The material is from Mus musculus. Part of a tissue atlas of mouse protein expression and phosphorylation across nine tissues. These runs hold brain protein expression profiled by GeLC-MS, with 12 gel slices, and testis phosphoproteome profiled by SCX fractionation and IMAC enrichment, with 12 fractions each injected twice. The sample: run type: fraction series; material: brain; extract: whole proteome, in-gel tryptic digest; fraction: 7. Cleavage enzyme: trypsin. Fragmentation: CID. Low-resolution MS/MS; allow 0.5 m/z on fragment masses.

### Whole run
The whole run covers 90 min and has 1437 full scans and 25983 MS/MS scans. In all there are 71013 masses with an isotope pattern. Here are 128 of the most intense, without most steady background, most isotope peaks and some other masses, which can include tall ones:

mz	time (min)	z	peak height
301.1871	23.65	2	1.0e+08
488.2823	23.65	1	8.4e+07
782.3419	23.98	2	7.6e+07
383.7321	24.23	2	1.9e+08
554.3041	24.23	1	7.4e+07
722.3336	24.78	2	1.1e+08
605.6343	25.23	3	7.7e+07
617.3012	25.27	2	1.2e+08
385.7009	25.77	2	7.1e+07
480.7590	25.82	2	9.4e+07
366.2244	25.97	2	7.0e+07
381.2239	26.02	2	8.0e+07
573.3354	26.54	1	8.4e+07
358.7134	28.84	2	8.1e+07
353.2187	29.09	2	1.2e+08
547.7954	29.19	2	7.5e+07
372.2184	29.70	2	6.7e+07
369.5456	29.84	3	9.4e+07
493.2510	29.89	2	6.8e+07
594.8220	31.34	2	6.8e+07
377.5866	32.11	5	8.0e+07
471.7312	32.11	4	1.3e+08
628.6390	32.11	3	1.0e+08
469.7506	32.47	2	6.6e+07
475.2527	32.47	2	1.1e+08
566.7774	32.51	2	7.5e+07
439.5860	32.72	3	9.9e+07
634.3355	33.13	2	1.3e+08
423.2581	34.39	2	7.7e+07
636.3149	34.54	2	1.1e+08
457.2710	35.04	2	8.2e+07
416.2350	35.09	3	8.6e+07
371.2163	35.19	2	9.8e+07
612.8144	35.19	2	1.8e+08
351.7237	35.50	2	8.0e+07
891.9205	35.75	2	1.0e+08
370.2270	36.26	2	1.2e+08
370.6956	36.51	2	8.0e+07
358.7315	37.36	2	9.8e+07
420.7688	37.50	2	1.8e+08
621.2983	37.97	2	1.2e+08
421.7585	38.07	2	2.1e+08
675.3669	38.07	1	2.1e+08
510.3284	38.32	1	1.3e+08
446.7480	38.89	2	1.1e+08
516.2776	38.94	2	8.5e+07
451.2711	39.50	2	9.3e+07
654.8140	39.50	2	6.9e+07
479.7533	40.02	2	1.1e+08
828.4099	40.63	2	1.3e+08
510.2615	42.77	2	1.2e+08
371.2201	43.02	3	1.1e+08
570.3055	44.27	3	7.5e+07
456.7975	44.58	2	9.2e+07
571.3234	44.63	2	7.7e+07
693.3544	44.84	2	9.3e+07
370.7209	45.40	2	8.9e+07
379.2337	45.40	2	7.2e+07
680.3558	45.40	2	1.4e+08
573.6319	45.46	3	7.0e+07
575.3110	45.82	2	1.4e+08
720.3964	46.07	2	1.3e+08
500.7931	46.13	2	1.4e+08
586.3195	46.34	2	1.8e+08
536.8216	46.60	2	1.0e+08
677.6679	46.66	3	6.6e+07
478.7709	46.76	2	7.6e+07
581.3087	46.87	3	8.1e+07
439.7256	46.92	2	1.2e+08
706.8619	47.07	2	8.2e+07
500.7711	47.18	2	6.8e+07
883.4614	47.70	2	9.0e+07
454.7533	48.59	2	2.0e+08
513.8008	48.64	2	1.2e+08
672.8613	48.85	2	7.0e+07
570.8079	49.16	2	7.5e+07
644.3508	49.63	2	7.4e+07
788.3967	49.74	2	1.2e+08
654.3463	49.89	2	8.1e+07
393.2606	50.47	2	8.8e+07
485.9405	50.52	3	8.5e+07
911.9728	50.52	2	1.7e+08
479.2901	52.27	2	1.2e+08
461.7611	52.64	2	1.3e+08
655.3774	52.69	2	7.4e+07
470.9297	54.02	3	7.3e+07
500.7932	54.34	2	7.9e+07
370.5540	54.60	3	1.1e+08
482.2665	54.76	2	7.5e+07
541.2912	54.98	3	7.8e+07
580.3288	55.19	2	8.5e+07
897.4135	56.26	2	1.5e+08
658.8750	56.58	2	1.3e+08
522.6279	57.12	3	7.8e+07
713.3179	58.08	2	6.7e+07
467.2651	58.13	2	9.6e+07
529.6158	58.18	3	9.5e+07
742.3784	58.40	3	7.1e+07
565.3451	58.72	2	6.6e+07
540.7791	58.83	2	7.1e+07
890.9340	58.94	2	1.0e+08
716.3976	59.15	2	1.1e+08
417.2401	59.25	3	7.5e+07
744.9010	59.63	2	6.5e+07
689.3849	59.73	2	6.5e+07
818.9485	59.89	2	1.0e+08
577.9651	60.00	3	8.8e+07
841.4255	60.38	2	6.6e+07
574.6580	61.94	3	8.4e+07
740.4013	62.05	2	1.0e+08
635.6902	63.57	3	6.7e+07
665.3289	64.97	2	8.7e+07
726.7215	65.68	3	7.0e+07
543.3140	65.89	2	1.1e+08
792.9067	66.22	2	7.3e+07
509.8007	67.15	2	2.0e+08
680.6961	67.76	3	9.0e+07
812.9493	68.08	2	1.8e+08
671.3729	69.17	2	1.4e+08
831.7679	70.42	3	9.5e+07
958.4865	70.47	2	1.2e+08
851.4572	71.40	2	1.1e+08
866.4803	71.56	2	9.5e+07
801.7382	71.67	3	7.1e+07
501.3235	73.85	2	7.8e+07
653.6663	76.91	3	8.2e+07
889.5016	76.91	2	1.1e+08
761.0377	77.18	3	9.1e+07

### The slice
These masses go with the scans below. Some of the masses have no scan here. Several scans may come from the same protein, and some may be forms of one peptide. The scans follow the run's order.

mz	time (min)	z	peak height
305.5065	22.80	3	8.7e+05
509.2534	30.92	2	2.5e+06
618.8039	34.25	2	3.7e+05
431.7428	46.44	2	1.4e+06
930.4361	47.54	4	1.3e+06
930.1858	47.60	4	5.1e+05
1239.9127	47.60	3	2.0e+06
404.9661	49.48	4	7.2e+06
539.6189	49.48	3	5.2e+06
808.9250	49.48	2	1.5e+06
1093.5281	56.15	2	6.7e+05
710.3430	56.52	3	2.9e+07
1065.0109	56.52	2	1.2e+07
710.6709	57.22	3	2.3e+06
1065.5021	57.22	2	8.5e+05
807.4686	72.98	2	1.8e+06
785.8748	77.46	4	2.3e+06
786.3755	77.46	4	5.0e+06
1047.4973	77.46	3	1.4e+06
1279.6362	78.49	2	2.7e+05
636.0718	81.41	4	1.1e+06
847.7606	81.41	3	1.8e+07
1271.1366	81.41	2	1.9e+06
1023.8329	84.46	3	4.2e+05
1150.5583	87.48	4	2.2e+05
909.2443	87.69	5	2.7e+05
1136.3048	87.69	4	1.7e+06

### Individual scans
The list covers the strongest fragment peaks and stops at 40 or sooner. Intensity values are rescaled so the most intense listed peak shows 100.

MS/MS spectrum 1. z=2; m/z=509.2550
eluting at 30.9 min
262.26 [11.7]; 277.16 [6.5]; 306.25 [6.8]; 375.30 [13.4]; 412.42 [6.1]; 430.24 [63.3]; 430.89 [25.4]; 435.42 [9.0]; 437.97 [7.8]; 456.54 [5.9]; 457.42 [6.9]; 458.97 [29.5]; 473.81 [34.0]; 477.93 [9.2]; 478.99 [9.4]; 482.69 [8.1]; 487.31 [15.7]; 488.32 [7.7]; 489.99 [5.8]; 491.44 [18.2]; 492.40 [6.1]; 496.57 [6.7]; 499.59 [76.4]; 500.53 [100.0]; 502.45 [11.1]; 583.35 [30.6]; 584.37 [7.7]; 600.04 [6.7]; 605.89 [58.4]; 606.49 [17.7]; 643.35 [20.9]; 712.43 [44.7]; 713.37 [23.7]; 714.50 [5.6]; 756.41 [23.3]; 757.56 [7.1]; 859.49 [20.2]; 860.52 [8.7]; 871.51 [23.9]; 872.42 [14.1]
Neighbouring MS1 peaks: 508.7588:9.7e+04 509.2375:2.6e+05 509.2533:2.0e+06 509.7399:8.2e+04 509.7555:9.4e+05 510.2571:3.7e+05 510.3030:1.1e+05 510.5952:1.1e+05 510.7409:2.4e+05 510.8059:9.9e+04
Fragment assignments:
- y2, 262.26
- y3, 375.30
- y5, 583.35
- y6, 712.43
- y7, 859.49
- y7 2+, 430.24
- y8 2+, 458.97
- b3, 306.25
- b6, 643.35
- b7, 756.41
- b8, 871.51
- p-H2O 2+, 500.53
- y5 isotope, 584.37
- y6 isotope, 713.37
- b7 isotope, 757.56
- y7 isotope, 860.52
- b8 isotope, 872.42
Peptide: TGFEAHIDK (firm)
Source protein: Glutamate decarboxylase 2 (Gad2, P48320)

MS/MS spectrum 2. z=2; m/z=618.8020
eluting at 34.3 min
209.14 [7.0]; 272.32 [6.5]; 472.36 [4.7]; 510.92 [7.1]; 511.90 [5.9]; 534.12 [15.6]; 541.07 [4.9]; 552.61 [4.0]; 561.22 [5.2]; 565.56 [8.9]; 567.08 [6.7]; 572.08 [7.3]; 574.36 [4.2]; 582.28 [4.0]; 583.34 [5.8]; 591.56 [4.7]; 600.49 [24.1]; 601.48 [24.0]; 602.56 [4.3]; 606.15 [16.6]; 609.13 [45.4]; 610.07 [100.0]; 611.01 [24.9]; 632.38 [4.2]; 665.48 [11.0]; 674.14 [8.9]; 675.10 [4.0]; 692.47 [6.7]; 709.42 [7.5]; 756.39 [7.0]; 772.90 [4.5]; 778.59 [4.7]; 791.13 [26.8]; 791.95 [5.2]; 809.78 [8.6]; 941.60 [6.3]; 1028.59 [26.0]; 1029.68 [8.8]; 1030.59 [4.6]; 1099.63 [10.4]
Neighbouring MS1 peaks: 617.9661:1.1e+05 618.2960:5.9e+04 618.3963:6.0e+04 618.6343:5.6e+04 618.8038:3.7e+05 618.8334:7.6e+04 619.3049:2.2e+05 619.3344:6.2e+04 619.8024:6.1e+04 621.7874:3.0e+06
Fragment assignments:
- y5, 665.48
- y6, 778.59
- y7, 941.60
- y8, 1028.59
- y9, 1099.63
- b2, 209.14
- p-H2O 2+, 610.07
- y8 isotope, 1029.68
Peptide: HASYLFQQDK (firm)
Source protein: Glutamate decarboxylase 2 (Gad2, P48320)

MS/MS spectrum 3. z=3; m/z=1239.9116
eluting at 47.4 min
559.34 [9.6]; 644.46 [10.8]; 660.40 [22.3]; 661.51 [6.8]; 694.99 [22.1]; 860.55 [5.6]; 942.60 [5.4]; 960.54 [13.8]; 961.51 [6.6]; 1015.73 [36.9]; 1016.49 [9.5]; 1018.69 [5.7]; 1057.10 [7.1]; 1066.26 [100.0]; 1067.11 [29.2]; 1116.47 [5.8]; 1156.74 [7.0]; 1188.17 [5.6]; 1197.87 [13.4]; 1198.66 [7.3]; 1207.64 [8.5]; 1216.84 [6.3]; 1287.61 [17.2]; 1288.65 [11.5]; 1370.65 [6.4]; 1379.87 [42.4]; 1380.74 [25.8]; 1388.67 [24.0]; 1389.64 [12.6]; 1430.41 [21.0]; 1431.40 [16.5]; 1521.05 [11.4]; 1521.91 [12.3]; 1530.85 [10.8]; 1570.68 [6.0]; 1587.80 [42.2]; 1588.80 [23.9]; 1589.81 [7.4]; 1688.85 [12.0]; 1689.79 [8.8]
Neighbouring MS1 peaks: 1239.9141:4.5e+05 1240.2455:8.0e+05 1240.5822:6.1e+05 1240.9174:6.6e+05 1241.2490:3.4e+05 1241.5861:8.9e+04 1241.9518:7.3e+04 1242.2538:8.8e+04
Fragment assignments:
- y5, 559.34
- y6, 660.40
- y10, 1018.69
- y13, 1287.61
- y14, 1388.67
- y14 2+, 694.99
- y16, 1588.80
- y21 2+, 1015.73
- y22 2+, 1066.26
- y29 2+, 1379.87
- y30 2+, 1430.41
- b11, 960.54
- b18, 1587.80
- b19, 1688.85
- b11-H2O, 942.60
- b26-H2O 2+, 1156.74
- b34-H2O 2+, 1521.05
- y13 2+ or b7, 644.46
- y6 isotope, 661.51
- b11 isotope, 961.51
- y13 isotope, 1288.65
- y14 isotope, 1389.64
- y16 isotope, 1589.81
- b19 isotope, 1689.79
Peptide: SATPATDGSATPATDGSVTPATDGSITPATDGSVTPATDR (good)
Source protein: CaM kinase-like vesicle-associated protein (Camkv, Q3UHL1)

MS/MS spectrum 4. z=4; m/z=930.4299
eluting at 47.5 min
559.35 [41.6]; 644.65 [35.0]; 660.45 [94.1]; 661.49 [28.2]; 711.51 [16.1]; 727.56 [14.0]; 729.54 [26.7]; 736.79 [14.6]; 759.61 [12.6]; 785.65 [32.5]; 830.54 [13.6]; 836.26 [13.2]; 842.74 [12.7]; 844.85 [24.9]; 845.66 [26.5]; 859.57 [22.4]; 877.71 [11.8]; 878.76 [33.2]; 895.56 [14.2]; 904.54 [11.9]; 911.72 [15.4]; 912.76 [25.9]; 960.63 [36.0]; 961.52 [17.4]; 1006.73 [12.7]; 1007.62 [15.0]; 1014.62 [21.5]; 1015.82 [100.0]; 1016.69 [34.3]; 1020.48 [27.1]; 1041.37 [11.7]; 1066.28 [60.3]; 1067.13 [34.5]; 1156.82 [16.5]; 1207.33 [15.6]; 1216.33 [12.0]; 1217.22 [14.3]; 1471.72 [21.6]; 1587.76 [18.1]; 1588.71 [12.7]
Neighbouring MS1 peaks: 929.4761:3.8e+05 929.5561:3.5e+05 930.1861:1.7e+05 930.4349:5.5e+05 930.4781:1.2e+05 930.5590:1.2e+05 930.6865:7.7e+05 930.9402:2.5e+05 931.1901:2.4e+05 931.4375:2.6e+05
Fragment assignments: nothing assigned
Peptide: no reliable match

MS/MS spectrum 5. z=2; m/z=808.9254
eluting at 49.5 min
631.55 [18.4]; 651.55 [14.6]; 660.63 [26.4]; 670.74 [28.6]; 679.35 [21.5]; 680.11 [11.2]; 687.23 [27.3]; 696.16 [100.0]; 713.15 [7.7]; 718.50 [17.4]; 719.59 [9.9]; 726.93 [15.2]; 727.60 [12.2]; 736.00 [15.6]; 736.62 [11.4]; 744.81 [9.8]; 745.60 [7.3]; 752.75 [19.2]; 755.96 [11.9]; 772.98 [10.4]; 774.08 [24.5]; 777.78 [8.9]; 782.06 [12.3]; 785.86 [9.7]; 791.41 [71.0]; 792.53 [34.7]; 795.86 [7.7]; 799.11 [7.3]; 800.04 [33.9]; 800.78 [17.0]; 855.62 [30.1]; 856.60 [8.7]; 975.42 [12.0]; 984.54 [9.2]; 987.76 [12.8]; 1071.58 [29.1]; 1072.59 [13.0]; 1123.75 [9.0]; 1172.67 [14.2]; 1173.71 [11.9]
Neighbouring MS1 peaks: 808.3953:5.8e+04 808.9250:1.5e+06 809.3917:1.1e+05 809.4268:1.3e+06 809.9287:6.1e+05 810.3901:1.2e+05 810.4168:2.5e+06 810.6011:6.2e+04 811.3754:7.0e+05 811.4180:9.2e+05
Fragment assignments:
- y5, 631.55
- y6, 718.50
- y7, 855.62
- y8, 984.54
- y9, 1071.58
- y10, 1172.67
- y11 2+, 660.63
- y12 2+, 696.16
- b10, 1123.75
- p-H2O 2+, 800.04
- y6 isotope, 719.59
- y7 isotope, 856.60
- y9 isotope, 1072.59
- y10 isotope, 1173.71
Peptide: LIAFTSEHSHFSLK (firm)
Source protein: Glutamate decarboxylase 2 (Gad2, P48320)

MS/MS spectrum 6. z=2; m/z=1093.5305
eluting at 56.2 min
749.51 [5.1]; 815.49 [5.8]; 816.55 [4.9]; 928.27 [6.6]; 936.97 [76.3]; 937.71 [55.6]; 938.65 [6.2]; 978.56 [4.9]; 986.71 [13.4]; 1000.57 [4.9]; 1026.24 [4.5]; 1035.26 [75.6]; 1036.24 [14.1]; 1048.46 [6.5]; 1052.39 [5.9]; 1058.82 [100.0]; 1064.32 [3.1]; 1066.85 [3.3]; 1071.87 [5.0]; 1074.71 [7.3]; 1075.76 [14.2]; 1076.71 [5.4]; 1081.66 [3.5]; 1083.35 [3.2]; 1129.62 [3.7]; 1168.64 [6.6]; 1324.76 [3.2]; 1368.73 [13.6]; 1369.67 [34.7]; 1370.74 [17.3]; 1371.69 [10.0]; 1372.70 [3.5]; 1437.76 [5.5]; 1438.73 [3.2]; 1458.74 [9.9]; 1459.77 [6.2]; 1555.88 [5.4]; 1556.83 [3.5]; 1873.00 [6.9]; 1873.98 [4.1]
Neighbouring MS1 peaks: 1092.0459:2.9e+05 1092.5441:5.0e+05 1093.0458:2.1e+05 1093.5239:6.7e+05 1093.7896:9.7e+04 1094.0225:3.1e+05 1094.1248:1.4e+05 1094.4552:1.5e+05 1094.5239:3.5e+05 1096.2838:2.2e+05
Fragment assignments:
- y8, 749.51
- y10, 1048.46
- y12, 1371.69
- y13, 1458.74
- y18 2+, 986.71
- b8, 815.49
- b11, 1324.76
- b12, 1437.76
- y12 isotope, 1372.70
- b12 isotope, 1438.73
- y13 isotope, 1459.77
Peptide: ITAEEAISH[+57.0215]EWISGNAASDK (speculative); ITAEEAISHE[+57.0215]WISGNAASDK (speculative)
Source protein: CaM kinase-like vesicle-associated protein (Camkv, Q3UHL1), if the peptide is right

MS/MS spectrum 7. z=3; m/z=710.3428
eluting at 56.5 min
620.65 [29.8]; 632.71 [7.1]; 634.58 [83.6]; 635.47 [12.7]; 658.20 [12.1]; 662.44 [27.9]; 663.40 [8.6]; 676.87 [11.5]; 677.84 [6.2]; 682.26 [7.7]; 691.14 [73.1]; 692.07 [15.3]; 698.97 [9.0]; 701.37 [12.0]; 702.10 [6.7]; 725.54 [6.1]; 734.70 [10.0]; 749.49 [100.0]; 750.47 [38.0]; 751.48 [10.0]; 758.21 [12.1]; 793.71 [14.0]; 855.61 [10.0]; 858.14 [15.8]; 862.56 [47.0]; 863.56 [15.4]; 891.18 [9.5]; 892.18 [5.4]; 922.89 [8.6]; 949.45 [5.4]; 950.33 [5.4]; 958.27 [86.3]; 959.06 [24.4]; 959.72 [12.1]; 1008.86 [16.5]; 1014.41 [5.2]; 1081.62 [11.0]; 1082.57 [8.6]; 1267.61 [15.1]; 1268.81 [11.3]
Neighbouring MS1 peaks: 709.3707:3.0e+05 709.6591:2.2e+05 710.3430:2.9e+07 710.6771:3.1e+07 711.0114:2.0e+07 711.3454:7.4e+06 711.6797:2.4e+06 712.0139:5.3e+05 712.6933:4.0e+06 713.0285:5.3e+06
Fragment assignments:
- y7, 662.44
- y8, 749.49
- y9, 862.56
- y12 2+, 658.20
- y13 2+, 701.37
- y14 2+, 758.21
- y15 2+, 793.71
- y16 2+, 858.14
- y17 2+, 922.89
- y18 2+, 958.27
- y19 2+, 1008.86
- b10, 1081.62
- b11, 1267.61
- b11 2+, 634.58
- b12 2+, 691.14
- b13 2+, 734.70
- b16 2+, 855.61
- b17 2+, 891.18
- b13-H2O 2+, 725.54
- y7 isotope, 663.40
- y8 isotope, 750.47
- y9 isotope, 863.56
- b10 isotope, 1082.57
- b11 isotope, 1268.81
Peptide: ITAEEAISHEWISGNAASDK (firm)
Source protein: CaM kinase-like vesicle-associated protein (Camkv, Q3UHL1)

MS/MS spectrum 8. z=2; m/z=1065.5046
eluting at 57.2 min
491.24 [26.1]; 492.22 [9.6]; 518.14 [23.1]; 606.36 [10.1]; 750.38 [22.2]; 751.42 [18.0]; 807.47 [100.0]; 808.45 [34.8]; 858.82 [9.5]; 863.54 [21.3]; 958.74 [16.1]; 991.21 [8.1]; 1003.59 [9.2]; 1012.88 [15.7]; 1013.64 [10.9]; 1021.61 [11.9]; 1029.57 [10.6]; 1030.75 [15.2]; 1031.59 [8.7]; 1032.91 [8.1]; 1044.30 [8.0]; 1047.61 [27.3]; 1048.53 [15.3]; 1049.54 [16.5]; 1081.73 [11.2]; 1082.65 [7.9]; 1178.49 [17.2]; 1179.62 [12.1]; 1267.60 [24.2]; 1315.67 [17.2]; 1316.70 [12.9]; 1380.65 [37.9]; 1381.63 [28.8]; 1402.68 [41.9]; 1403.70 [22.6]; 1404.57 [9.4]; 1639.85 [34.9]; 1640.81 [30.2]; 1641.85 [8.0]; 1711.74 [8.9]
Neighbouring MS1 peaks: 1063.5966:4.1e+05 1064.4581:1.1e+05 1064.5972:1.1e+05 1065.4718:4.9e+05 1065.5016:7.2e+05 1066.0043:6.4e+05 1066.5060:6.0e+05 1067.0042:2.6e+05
Fragment assignments:
- y5, 491.24
- y6, 606.36
- y8, 750.38
- y9, 863.54
- y10, 1049.54
- y11, 1178.49
- y12, 1315.67
- y13, 1402.68
- y18 2+, 958.74
- b11, 1267.60
- b12, 1380.65
- b15, 1639.85
- y5 isotope, 492.22
- y11 isotope, 1179.62
- y12 isotope, 1316.70
- b12 isotope, 1381.63
- y13 isotope, 1403.70
- b15 isotope, 1640.81
Peptide: ITAEEAISHEWISGN[+0.9840]AASDK (firm)
Source protein: CaM kinase-like vesicle-associated protein (Camkv, Q3UHL1)

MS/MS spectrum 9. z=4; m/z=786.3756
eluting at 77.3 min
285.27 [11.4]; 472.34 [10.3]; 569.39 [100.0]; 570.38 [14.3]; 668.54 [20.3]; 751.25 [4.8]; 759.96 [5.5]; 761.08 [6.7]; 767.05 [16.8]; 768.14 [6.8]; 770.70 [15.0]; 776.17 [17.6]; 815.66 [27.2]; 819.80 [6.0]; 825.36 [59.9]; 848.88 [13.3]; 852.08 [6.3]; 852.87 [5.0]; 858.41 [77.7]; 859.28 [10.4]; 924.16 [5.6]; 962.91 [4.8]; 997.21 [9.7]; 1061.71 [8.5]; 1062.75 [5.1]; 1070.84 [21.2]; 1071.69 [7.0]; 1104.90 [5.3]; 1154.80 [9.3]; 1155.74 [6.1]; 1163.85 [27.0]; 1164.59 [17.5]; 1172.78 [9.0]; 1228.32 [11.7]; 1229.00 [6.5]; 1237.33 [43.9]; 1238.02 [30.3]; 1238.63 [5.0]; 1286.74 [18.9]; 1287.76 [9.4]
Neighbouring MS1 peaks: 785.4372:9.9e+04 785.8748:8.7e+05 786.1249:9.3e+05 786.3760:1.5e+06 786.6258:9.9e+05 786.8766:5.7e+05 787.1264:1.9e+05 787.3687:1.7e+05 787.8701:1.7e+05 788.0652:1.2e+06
Fragment assignments:
- y4, 472.34
- y5, 569.39
- y5 2+, 285.27
- y6, 668.54
- y7, 815.66
- b13 2+, 759.96
- b17 2+, 997.21
- b18 2+, 1070.84
- b19 2+, 1163.85
- b19 3+, 776.17
- b20 2+, 1237.33
- b20 3+, 825.36
- b21 2+, 1286.74
- b18-H2O 2+, 1061.71
- b19-H2O 2+, 1154.80
- b20-H2O 2+, 1228.32
- b21 3+ or b15-H2O 2+, 858.41
- y5 isotope, 570.38
Peptide: EGYEMVFDGKPQHTNVC[+57.0215]FWFVPPSLR with an M+2 precursor (fair); EGYEMVFDGKPQHTN[+0.9840]VC[+57.0215]FWFVPPSLR with an M+1 precursor (speculative)
Source protein: Glutamate decarboxylase 2 (Gad2, P48320)

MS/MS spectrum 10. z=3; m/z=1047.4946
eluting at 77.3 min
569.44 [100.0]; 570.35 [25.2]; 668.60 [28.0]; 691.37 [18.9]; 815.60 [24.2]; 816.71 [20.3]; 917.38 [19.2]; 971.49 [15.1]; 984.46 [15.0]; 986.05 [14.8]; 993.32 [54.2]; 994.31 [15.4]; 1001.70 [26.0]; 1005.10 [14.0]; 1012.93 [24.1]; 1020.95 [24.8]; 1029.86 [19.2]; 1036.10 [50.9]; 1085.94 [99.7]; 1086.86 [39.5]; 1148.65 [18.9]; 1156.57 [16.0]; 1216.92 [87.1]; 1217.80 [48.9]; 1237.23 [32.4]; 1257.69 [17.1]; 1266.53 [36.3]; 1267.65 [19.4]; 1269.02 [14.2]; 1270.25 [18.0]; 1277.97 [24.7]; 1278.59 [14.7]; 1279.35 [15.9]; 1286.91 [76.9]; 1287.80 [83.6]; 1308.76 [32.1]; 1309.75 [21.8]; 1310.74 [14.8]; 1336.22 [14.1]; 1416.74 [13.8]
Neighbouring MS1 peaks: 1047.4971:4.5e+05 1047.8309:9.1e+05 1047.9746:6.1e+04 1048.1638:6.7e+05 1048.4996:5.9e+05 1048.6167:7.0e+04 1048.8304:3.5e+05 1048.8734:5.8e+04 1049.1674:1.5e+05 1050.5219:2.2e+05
Fragment assignments:
- y5, 569.44
- y6, 668.60
- y7, 815.60
- y8, 1001.70
- y9, 1148.65
- y10, 1308.76
- y16 2+, 993.32
- y18 2+, 1085.94
- y20 2+, 1216.92
- y21 2+, 1266.53
- b8, 971.49
- b10, 1156.57
- b20 2+, 1237.23
- b21 2+, 1286.91
- b6-H2O or b12 2+, 691.37
- y5 isotope, 570.35
- y10 isotope, 1309.75
Peptide: EGYEMVFDGKPQHTNVC[+57.0215]FWFVPPSLR (good)
Source protein: Glutamate decarboxylase 2 (Gad2, P48320)

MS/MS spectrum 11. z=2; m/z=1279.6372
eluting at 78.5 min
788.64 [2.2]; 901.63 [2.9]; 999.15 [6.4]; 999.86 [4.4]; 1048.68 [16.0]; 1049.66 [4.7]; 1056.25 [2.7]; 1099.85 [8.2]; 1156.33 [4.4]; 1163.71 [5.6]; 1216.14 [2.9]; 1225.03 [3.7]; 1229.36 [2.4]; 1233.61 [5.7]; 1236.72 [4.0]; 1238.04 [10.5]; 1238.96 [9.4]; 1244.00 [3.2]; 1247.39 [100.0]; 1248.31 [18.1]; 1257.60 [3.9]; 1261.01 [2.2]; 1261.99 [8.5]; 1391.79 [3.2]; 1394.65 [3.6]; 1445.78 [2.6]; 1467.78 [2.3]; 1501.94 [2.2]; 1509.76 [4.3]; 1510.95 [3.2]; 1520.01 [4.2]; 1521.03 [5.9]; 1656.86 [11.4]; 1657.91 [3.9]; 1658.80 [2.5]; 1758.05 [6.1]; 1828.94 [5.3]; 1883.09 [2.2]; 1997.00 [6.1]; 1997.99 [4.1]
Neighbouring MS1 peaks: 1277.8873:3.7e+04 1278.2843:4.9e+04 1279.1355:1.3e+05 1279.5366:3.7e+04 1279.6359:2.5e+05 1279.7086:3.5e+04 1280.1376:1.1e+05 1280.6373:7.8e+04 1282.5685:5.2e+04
Fragment assignments:
- y6, 788.64
- y8, 1048.68
- y9, 1163.71
- y11, 1391.79
- y14, 1758.05
- y15, 1828.94
- y17, 1997.00
- y17 2+, 999.15
- y18 2+, 1056.25
- y19 2+, 1099.85
- y20 2+, 1156.33
- b13, 1394.65
- b14, 1509.76
- y12-H2O, 1501.94
- y13 or b15, 1656.86
- y8 isotope, 1049.66
- b14 isotope, 1510.95
- y17 isotope, 1997.99
Peptide: M[+15.9949]VISNPAATHQDIDFLIEEIER with an M+1 precursor (firm)
Source protein: Glutamate decarboxylase 2 (Gad2, P48320)

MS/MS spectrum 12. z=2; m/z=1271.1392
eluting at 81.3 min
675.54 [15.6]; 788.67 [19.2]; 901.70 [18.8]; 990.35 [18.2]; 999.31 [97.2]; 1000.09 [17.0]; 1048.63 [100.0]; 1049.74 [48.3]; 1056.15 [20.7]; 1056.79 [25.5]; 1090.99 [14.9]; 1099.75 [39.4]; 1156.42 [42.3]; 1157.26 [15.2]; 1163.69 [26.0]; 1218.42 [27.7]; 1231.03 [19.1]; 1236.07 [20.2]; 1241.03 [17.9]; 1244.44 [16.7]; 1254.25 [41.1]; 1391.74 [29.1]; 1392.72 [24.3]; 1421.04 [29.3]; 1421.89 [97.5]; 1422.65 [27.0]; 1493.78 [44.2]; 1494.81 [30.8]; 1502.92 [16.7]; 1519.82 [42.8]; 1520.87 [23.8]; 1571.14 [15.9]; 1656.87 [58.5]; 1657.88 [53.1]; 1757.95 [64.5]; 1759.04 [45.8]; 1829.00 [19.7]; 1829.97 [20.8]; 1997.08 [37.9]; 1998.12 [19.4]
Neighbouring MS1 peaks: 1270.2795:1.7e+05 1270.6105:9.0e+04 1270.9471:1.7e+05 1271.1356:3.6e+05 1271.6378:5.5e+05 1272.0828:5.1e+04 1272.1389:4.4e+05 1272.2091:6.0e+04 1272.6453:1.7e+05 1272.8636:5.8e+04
Fragment assignments:
- y5, 675.54
- y6, 788.67
- y7, 901.70
- y8, 1048.63
- y9, 1163.69
- y11, 1391.74
- y12, 1519.82
- y13, 1656.87
- y14, 1757.95
- y15, 1829.00
- y17, 1997.08
- y17 2+, 999.31
- y18 2+, 1056.15
- y19 2+, 1099.75
- y20 2+, 1156.42
- b14, 1493.78
- y8 isotope, 1049.74
- y11 isotope, 1392.72
- b14 isotope, 1494.81
- y12 isotope, 1520.87
- y13 isotope, 1657.88
- y14 isotope, 1759.04
- y15 isotope, 1829.97
- y17 isotope, 1998.12
Peptide: MVISNPAATHQDIDFLIEEIER (firm)
Source protein: Glutamate decarboxylase 2 (Gad2, P48320)

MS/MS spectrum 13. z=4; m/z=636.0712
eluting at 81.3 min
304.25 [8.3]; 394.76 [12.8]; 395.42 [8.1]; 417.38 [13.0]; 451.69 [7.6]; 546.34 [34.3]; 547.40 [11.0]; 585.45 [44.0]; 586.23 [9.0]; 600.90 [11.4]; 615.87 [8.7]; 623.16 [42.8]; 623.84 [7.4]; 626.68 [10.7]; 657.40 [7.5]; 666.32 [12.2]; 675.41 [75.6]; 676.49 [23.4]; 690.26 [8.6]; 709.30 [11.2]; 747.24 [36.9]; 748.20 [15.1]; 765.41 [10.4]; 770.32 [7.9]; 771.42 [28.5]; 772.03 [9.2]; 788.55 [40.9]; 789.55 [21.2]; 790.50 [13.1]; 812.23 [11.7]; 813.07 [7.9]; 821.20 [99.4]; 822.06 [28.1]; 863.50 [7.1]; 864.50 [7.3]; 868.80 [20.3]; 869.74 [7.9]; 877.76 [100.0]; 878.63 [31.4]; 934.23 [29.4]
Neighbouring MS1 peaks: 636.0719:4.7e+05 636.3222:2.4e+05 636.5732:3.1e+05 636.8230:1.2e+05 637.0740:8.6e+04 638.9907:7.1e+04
Fragment assignments:
- y2, 304.25
- y3, 417.38
- y4, 546.34
- y5, 675.41
- y6, 788.55
- y6 2+, 394.76
- y7 2+, 451.69
- b13 2+, 690.26
- b14 2+, 747.24
- b15 2+, 821.20
- b16 2+, 877.76
- b17 2+, 934.23
- y5-H2O, 657.40
- b15-H2O 2+, 812.23
- y20 3+ or y6-NH3, 771.42
- y4 isotope, 547.40
- y5 isotope, 676.49
- y6 isotope, 789.55
Peptide: MVISNPAATHQDIDFLIEEIER (firm)
Source protein: Glutamate decarboxylase 2 (Gad2, P48320)

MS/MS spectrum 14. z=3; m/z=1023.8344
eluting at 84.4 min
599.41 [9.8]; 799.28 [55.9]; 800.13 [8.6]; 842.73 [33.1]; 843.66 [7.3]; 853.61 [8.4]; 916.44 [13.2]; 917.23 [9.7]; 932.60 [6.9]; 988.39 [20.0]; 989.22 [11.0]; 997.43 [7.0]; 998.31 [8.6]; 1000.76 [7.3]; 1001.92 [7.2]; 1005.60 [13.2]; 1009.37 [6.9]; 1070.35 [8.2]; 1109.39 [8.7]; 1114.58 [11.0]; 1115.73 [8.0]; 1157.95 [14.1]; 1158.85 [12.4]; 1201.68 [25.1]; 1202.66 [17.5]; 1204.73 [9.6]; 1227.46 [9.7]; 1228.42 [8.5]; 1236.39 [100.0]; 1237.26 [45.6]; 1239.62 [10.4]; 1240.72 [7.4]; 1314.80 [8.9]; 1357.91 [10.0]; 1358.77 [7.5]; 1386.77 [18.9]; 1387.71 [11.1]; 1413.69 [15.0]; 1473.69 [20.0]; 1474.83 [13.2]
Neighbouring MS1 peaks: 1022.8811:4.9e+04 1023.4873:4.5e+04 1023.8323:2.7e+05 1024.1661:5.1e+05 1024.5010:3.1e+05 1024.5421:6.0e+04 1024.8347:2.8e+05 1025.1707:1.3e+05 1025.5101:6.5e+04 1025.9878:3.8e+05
Fragment assignments:
- y7, 853.61
- y8, 1000.76
- y9, 1114.58
- y10, 1201.68
- y11, 1314.80
- y15 2+, 799.28
- y16 2+, 842.73
- y17 2+, 916.44
- y25 2+, 1236.39
- y27 2+, 1357.91
- b5, 599.41
- b13, 1239.62
- b14, 1386.77
- b15, 1473.69
- b23 2+, 1109.39
- y9 isotope, 1115.73
- y10 isotope, 1202.66
- b13 isotope, 1240.72
- b14 isotope, 1387.71
- b15 isotope, 1474.83
Peptide: EIIGWPGGSGDGIFSPGGAISNM[+15.9949]YAM[+15.9949]LIAR (good)
Source protein: Glutamate decarboxylase 2 (Gad2, P48320)

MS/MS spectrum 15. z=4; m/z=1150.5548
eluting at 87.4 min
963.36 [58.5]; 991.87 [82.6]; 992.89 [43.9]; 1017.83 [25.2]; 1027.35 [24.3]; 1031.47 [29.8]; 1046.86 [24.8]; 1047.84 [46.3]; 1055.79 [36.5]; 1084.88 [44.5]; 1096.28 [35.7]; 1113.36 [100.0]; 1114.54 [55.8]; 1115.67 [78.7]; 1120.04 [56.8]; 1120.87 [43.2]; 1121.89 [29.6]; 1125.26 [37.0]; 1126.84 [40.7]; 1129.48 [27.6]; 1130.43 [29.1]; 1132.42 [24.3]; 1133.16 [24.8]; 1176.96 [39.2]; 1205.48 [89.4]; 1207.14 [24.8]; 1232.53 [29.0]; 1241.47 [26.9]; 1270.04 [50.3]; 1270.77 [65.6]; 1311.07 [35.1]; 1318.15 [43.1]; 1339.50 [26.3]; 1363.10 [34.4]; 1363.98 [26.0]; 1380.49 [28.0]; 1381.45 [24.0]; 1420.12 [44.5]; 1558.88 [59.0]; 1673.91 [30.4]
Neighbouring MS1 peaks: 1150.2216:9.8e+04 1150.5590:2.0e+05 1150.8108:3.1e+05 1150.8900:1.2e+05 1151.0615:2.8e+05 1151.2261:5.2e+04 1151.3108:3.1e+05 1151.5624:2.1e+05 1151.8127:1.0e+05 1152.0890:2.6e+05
Fragment assignments: nothing assigned
Peptide: unknown

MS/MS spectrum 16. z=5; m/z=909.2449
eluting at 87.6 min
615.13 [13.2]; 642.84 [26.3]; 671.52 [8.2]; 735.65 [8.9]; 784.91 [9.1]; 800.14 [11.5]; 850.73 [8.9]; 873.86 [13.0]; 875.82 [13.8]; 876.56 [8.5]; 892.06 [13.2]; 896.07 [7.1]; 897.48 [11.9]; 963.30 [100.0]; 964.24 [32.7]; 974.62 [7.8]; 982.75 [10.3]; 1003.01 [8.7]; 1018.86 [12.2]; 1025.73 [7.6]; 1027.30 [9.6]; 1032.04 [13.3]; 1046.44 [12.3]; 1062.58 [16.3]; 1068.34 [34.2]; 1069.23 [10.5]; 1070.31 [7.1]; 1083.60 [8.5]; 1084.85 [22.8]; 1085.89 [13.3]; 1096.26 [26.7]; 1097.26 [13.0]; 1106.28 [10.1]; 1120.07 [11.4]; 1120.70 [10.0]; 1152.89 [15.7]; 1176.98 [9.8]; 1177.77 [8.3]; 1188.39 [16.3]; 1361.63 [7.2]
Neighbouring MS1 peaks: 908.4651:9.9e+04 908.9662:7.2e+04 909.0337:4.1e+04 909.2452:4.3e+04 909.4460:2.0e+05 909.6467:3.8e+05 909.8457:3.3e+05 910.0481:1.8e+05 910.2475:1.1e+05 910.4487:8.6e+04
Fragment assignments:
- y14 2+, 850.73
- y16 2+, 963.30
- y17 2+, 1027.30
- y18 2+, 1084.85
- y19 2+, 1120.07
- y20 2+, 1176.98
- y26 3+, 1068.34
- b10 2+, 615.13
- b11 2+, 671.52
- b12 2+, 735.65
- b13 2+, 800.14
- b17 2+, 1096.26
- b18 2+, 1152.89
- b19 2+, 1188.39
- y9-H2O, 1083.60
Peptide: VIDFHYPNELLQEYNWELADQPQNLEEILTHC[+57.0215]QTTLK (good)
Source protein: Glutamate decarboxylase 2 (Gad2, P48320)

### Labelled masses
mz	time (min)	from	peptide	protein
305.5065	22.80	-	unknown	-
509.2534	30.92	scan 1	TGFEAHIDK	Gad2
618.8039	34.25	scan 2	HASYLFQQDK	Gad2
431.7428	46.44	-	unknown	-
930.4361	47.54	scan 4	unknown	-
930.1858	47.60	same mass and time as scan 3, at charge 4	SATPATDGSATPATDGSVTPATDGSITPATDGSVTPATDR	Camkv
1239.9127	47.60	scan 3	SATPATDGSATPATDGSVTPATDGSITPATDGSVTPATDR	Camkv
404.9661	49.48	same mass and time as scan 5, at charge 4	LIAFTSEHSHFSLK	Gad2
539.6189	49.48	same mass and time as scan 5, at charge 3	LIAFTSEHSHFSLK	Gad2
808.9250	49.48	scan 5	LIAFTSEHSHFSLK	Gad2
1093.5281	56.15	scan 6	ITAEEAISH[+57.0215]EWISGNAASDK (only a guess)	Camkv, if the peptide is right
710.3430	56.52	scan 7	ITAEEAISHEWISGNAASDK	Camkv
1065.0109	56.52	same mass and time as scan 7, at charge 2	ITAEEAISHEWISGNAASDK	Camkv
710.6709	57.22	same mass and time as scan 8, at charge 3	ITAEEAISHEWISGN[+0.9840]AASDK	Camkv
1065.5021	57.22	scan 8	ITAEEAISHEWISGN[+0.9840]AASDK	Camkv
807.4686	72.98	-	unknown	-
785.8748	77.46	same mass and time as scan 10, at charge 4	EGYEMVFDGKPQHTNVC[+57.0215]FWFVPPSLR	Gad2
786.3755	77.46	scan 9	EGYEMVFDGKPQHTNVC[+57.0215]FWFVPPSLR with an M+2 precursor (uncertain)	Gad2
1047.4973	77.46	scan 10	EGYEMVFDGKPQHTNVC[+57.0215]FWFVPPSLR	Gad2
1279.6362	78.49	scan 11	M[+15.9949]VISNPAATHQDIDFLIEEIER with an M+1 precursor	Gad2
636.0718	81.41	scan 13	MVISNPAATHQDIDFLIEEIER	Gad2
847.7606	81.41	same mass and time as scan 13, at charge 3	MVISNPAATHQDIDFLIEEIER	Gad2
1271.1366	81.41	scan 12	MVISNPAATHQDIDFLIEEIER	Gad2
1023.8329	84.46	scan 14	EIIGWPGGSGDGIFSPGGAISNM[+15.9949]YAM[+15.9949]LIAR	Gad2
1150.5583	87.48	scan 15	unknown	-
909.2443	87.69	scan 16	VIDFHYPNELLQEYNWELADQPQNLEEILTHC[+57.0215]QTTLK	Gad2
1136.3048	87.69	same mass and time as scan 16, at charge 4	VIDFHYPNELLQEYNWELADQPQNLEEILTHC[+57.0215]QTTLK	Gad2

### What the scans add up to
- Scans 1, 2, 5, 9, 10, 11, 12, 13, 14 and 16: 7 peptides of Glutamate decarboxylase 2 (Gad2, P48320). These scans cover residues 132-168, 226-255, 273-286, 422-431, 465-473, 489-514 and 559-580 of its 585 residues.
- Scans 3, 7 and 8: 2 peptides of CaM kinase-like vesicle-associated protein (Camkv, Q3UHL1). These scans cover residues 275-294 and 396-435 of its 512 residues. Scan 6 may belong here too.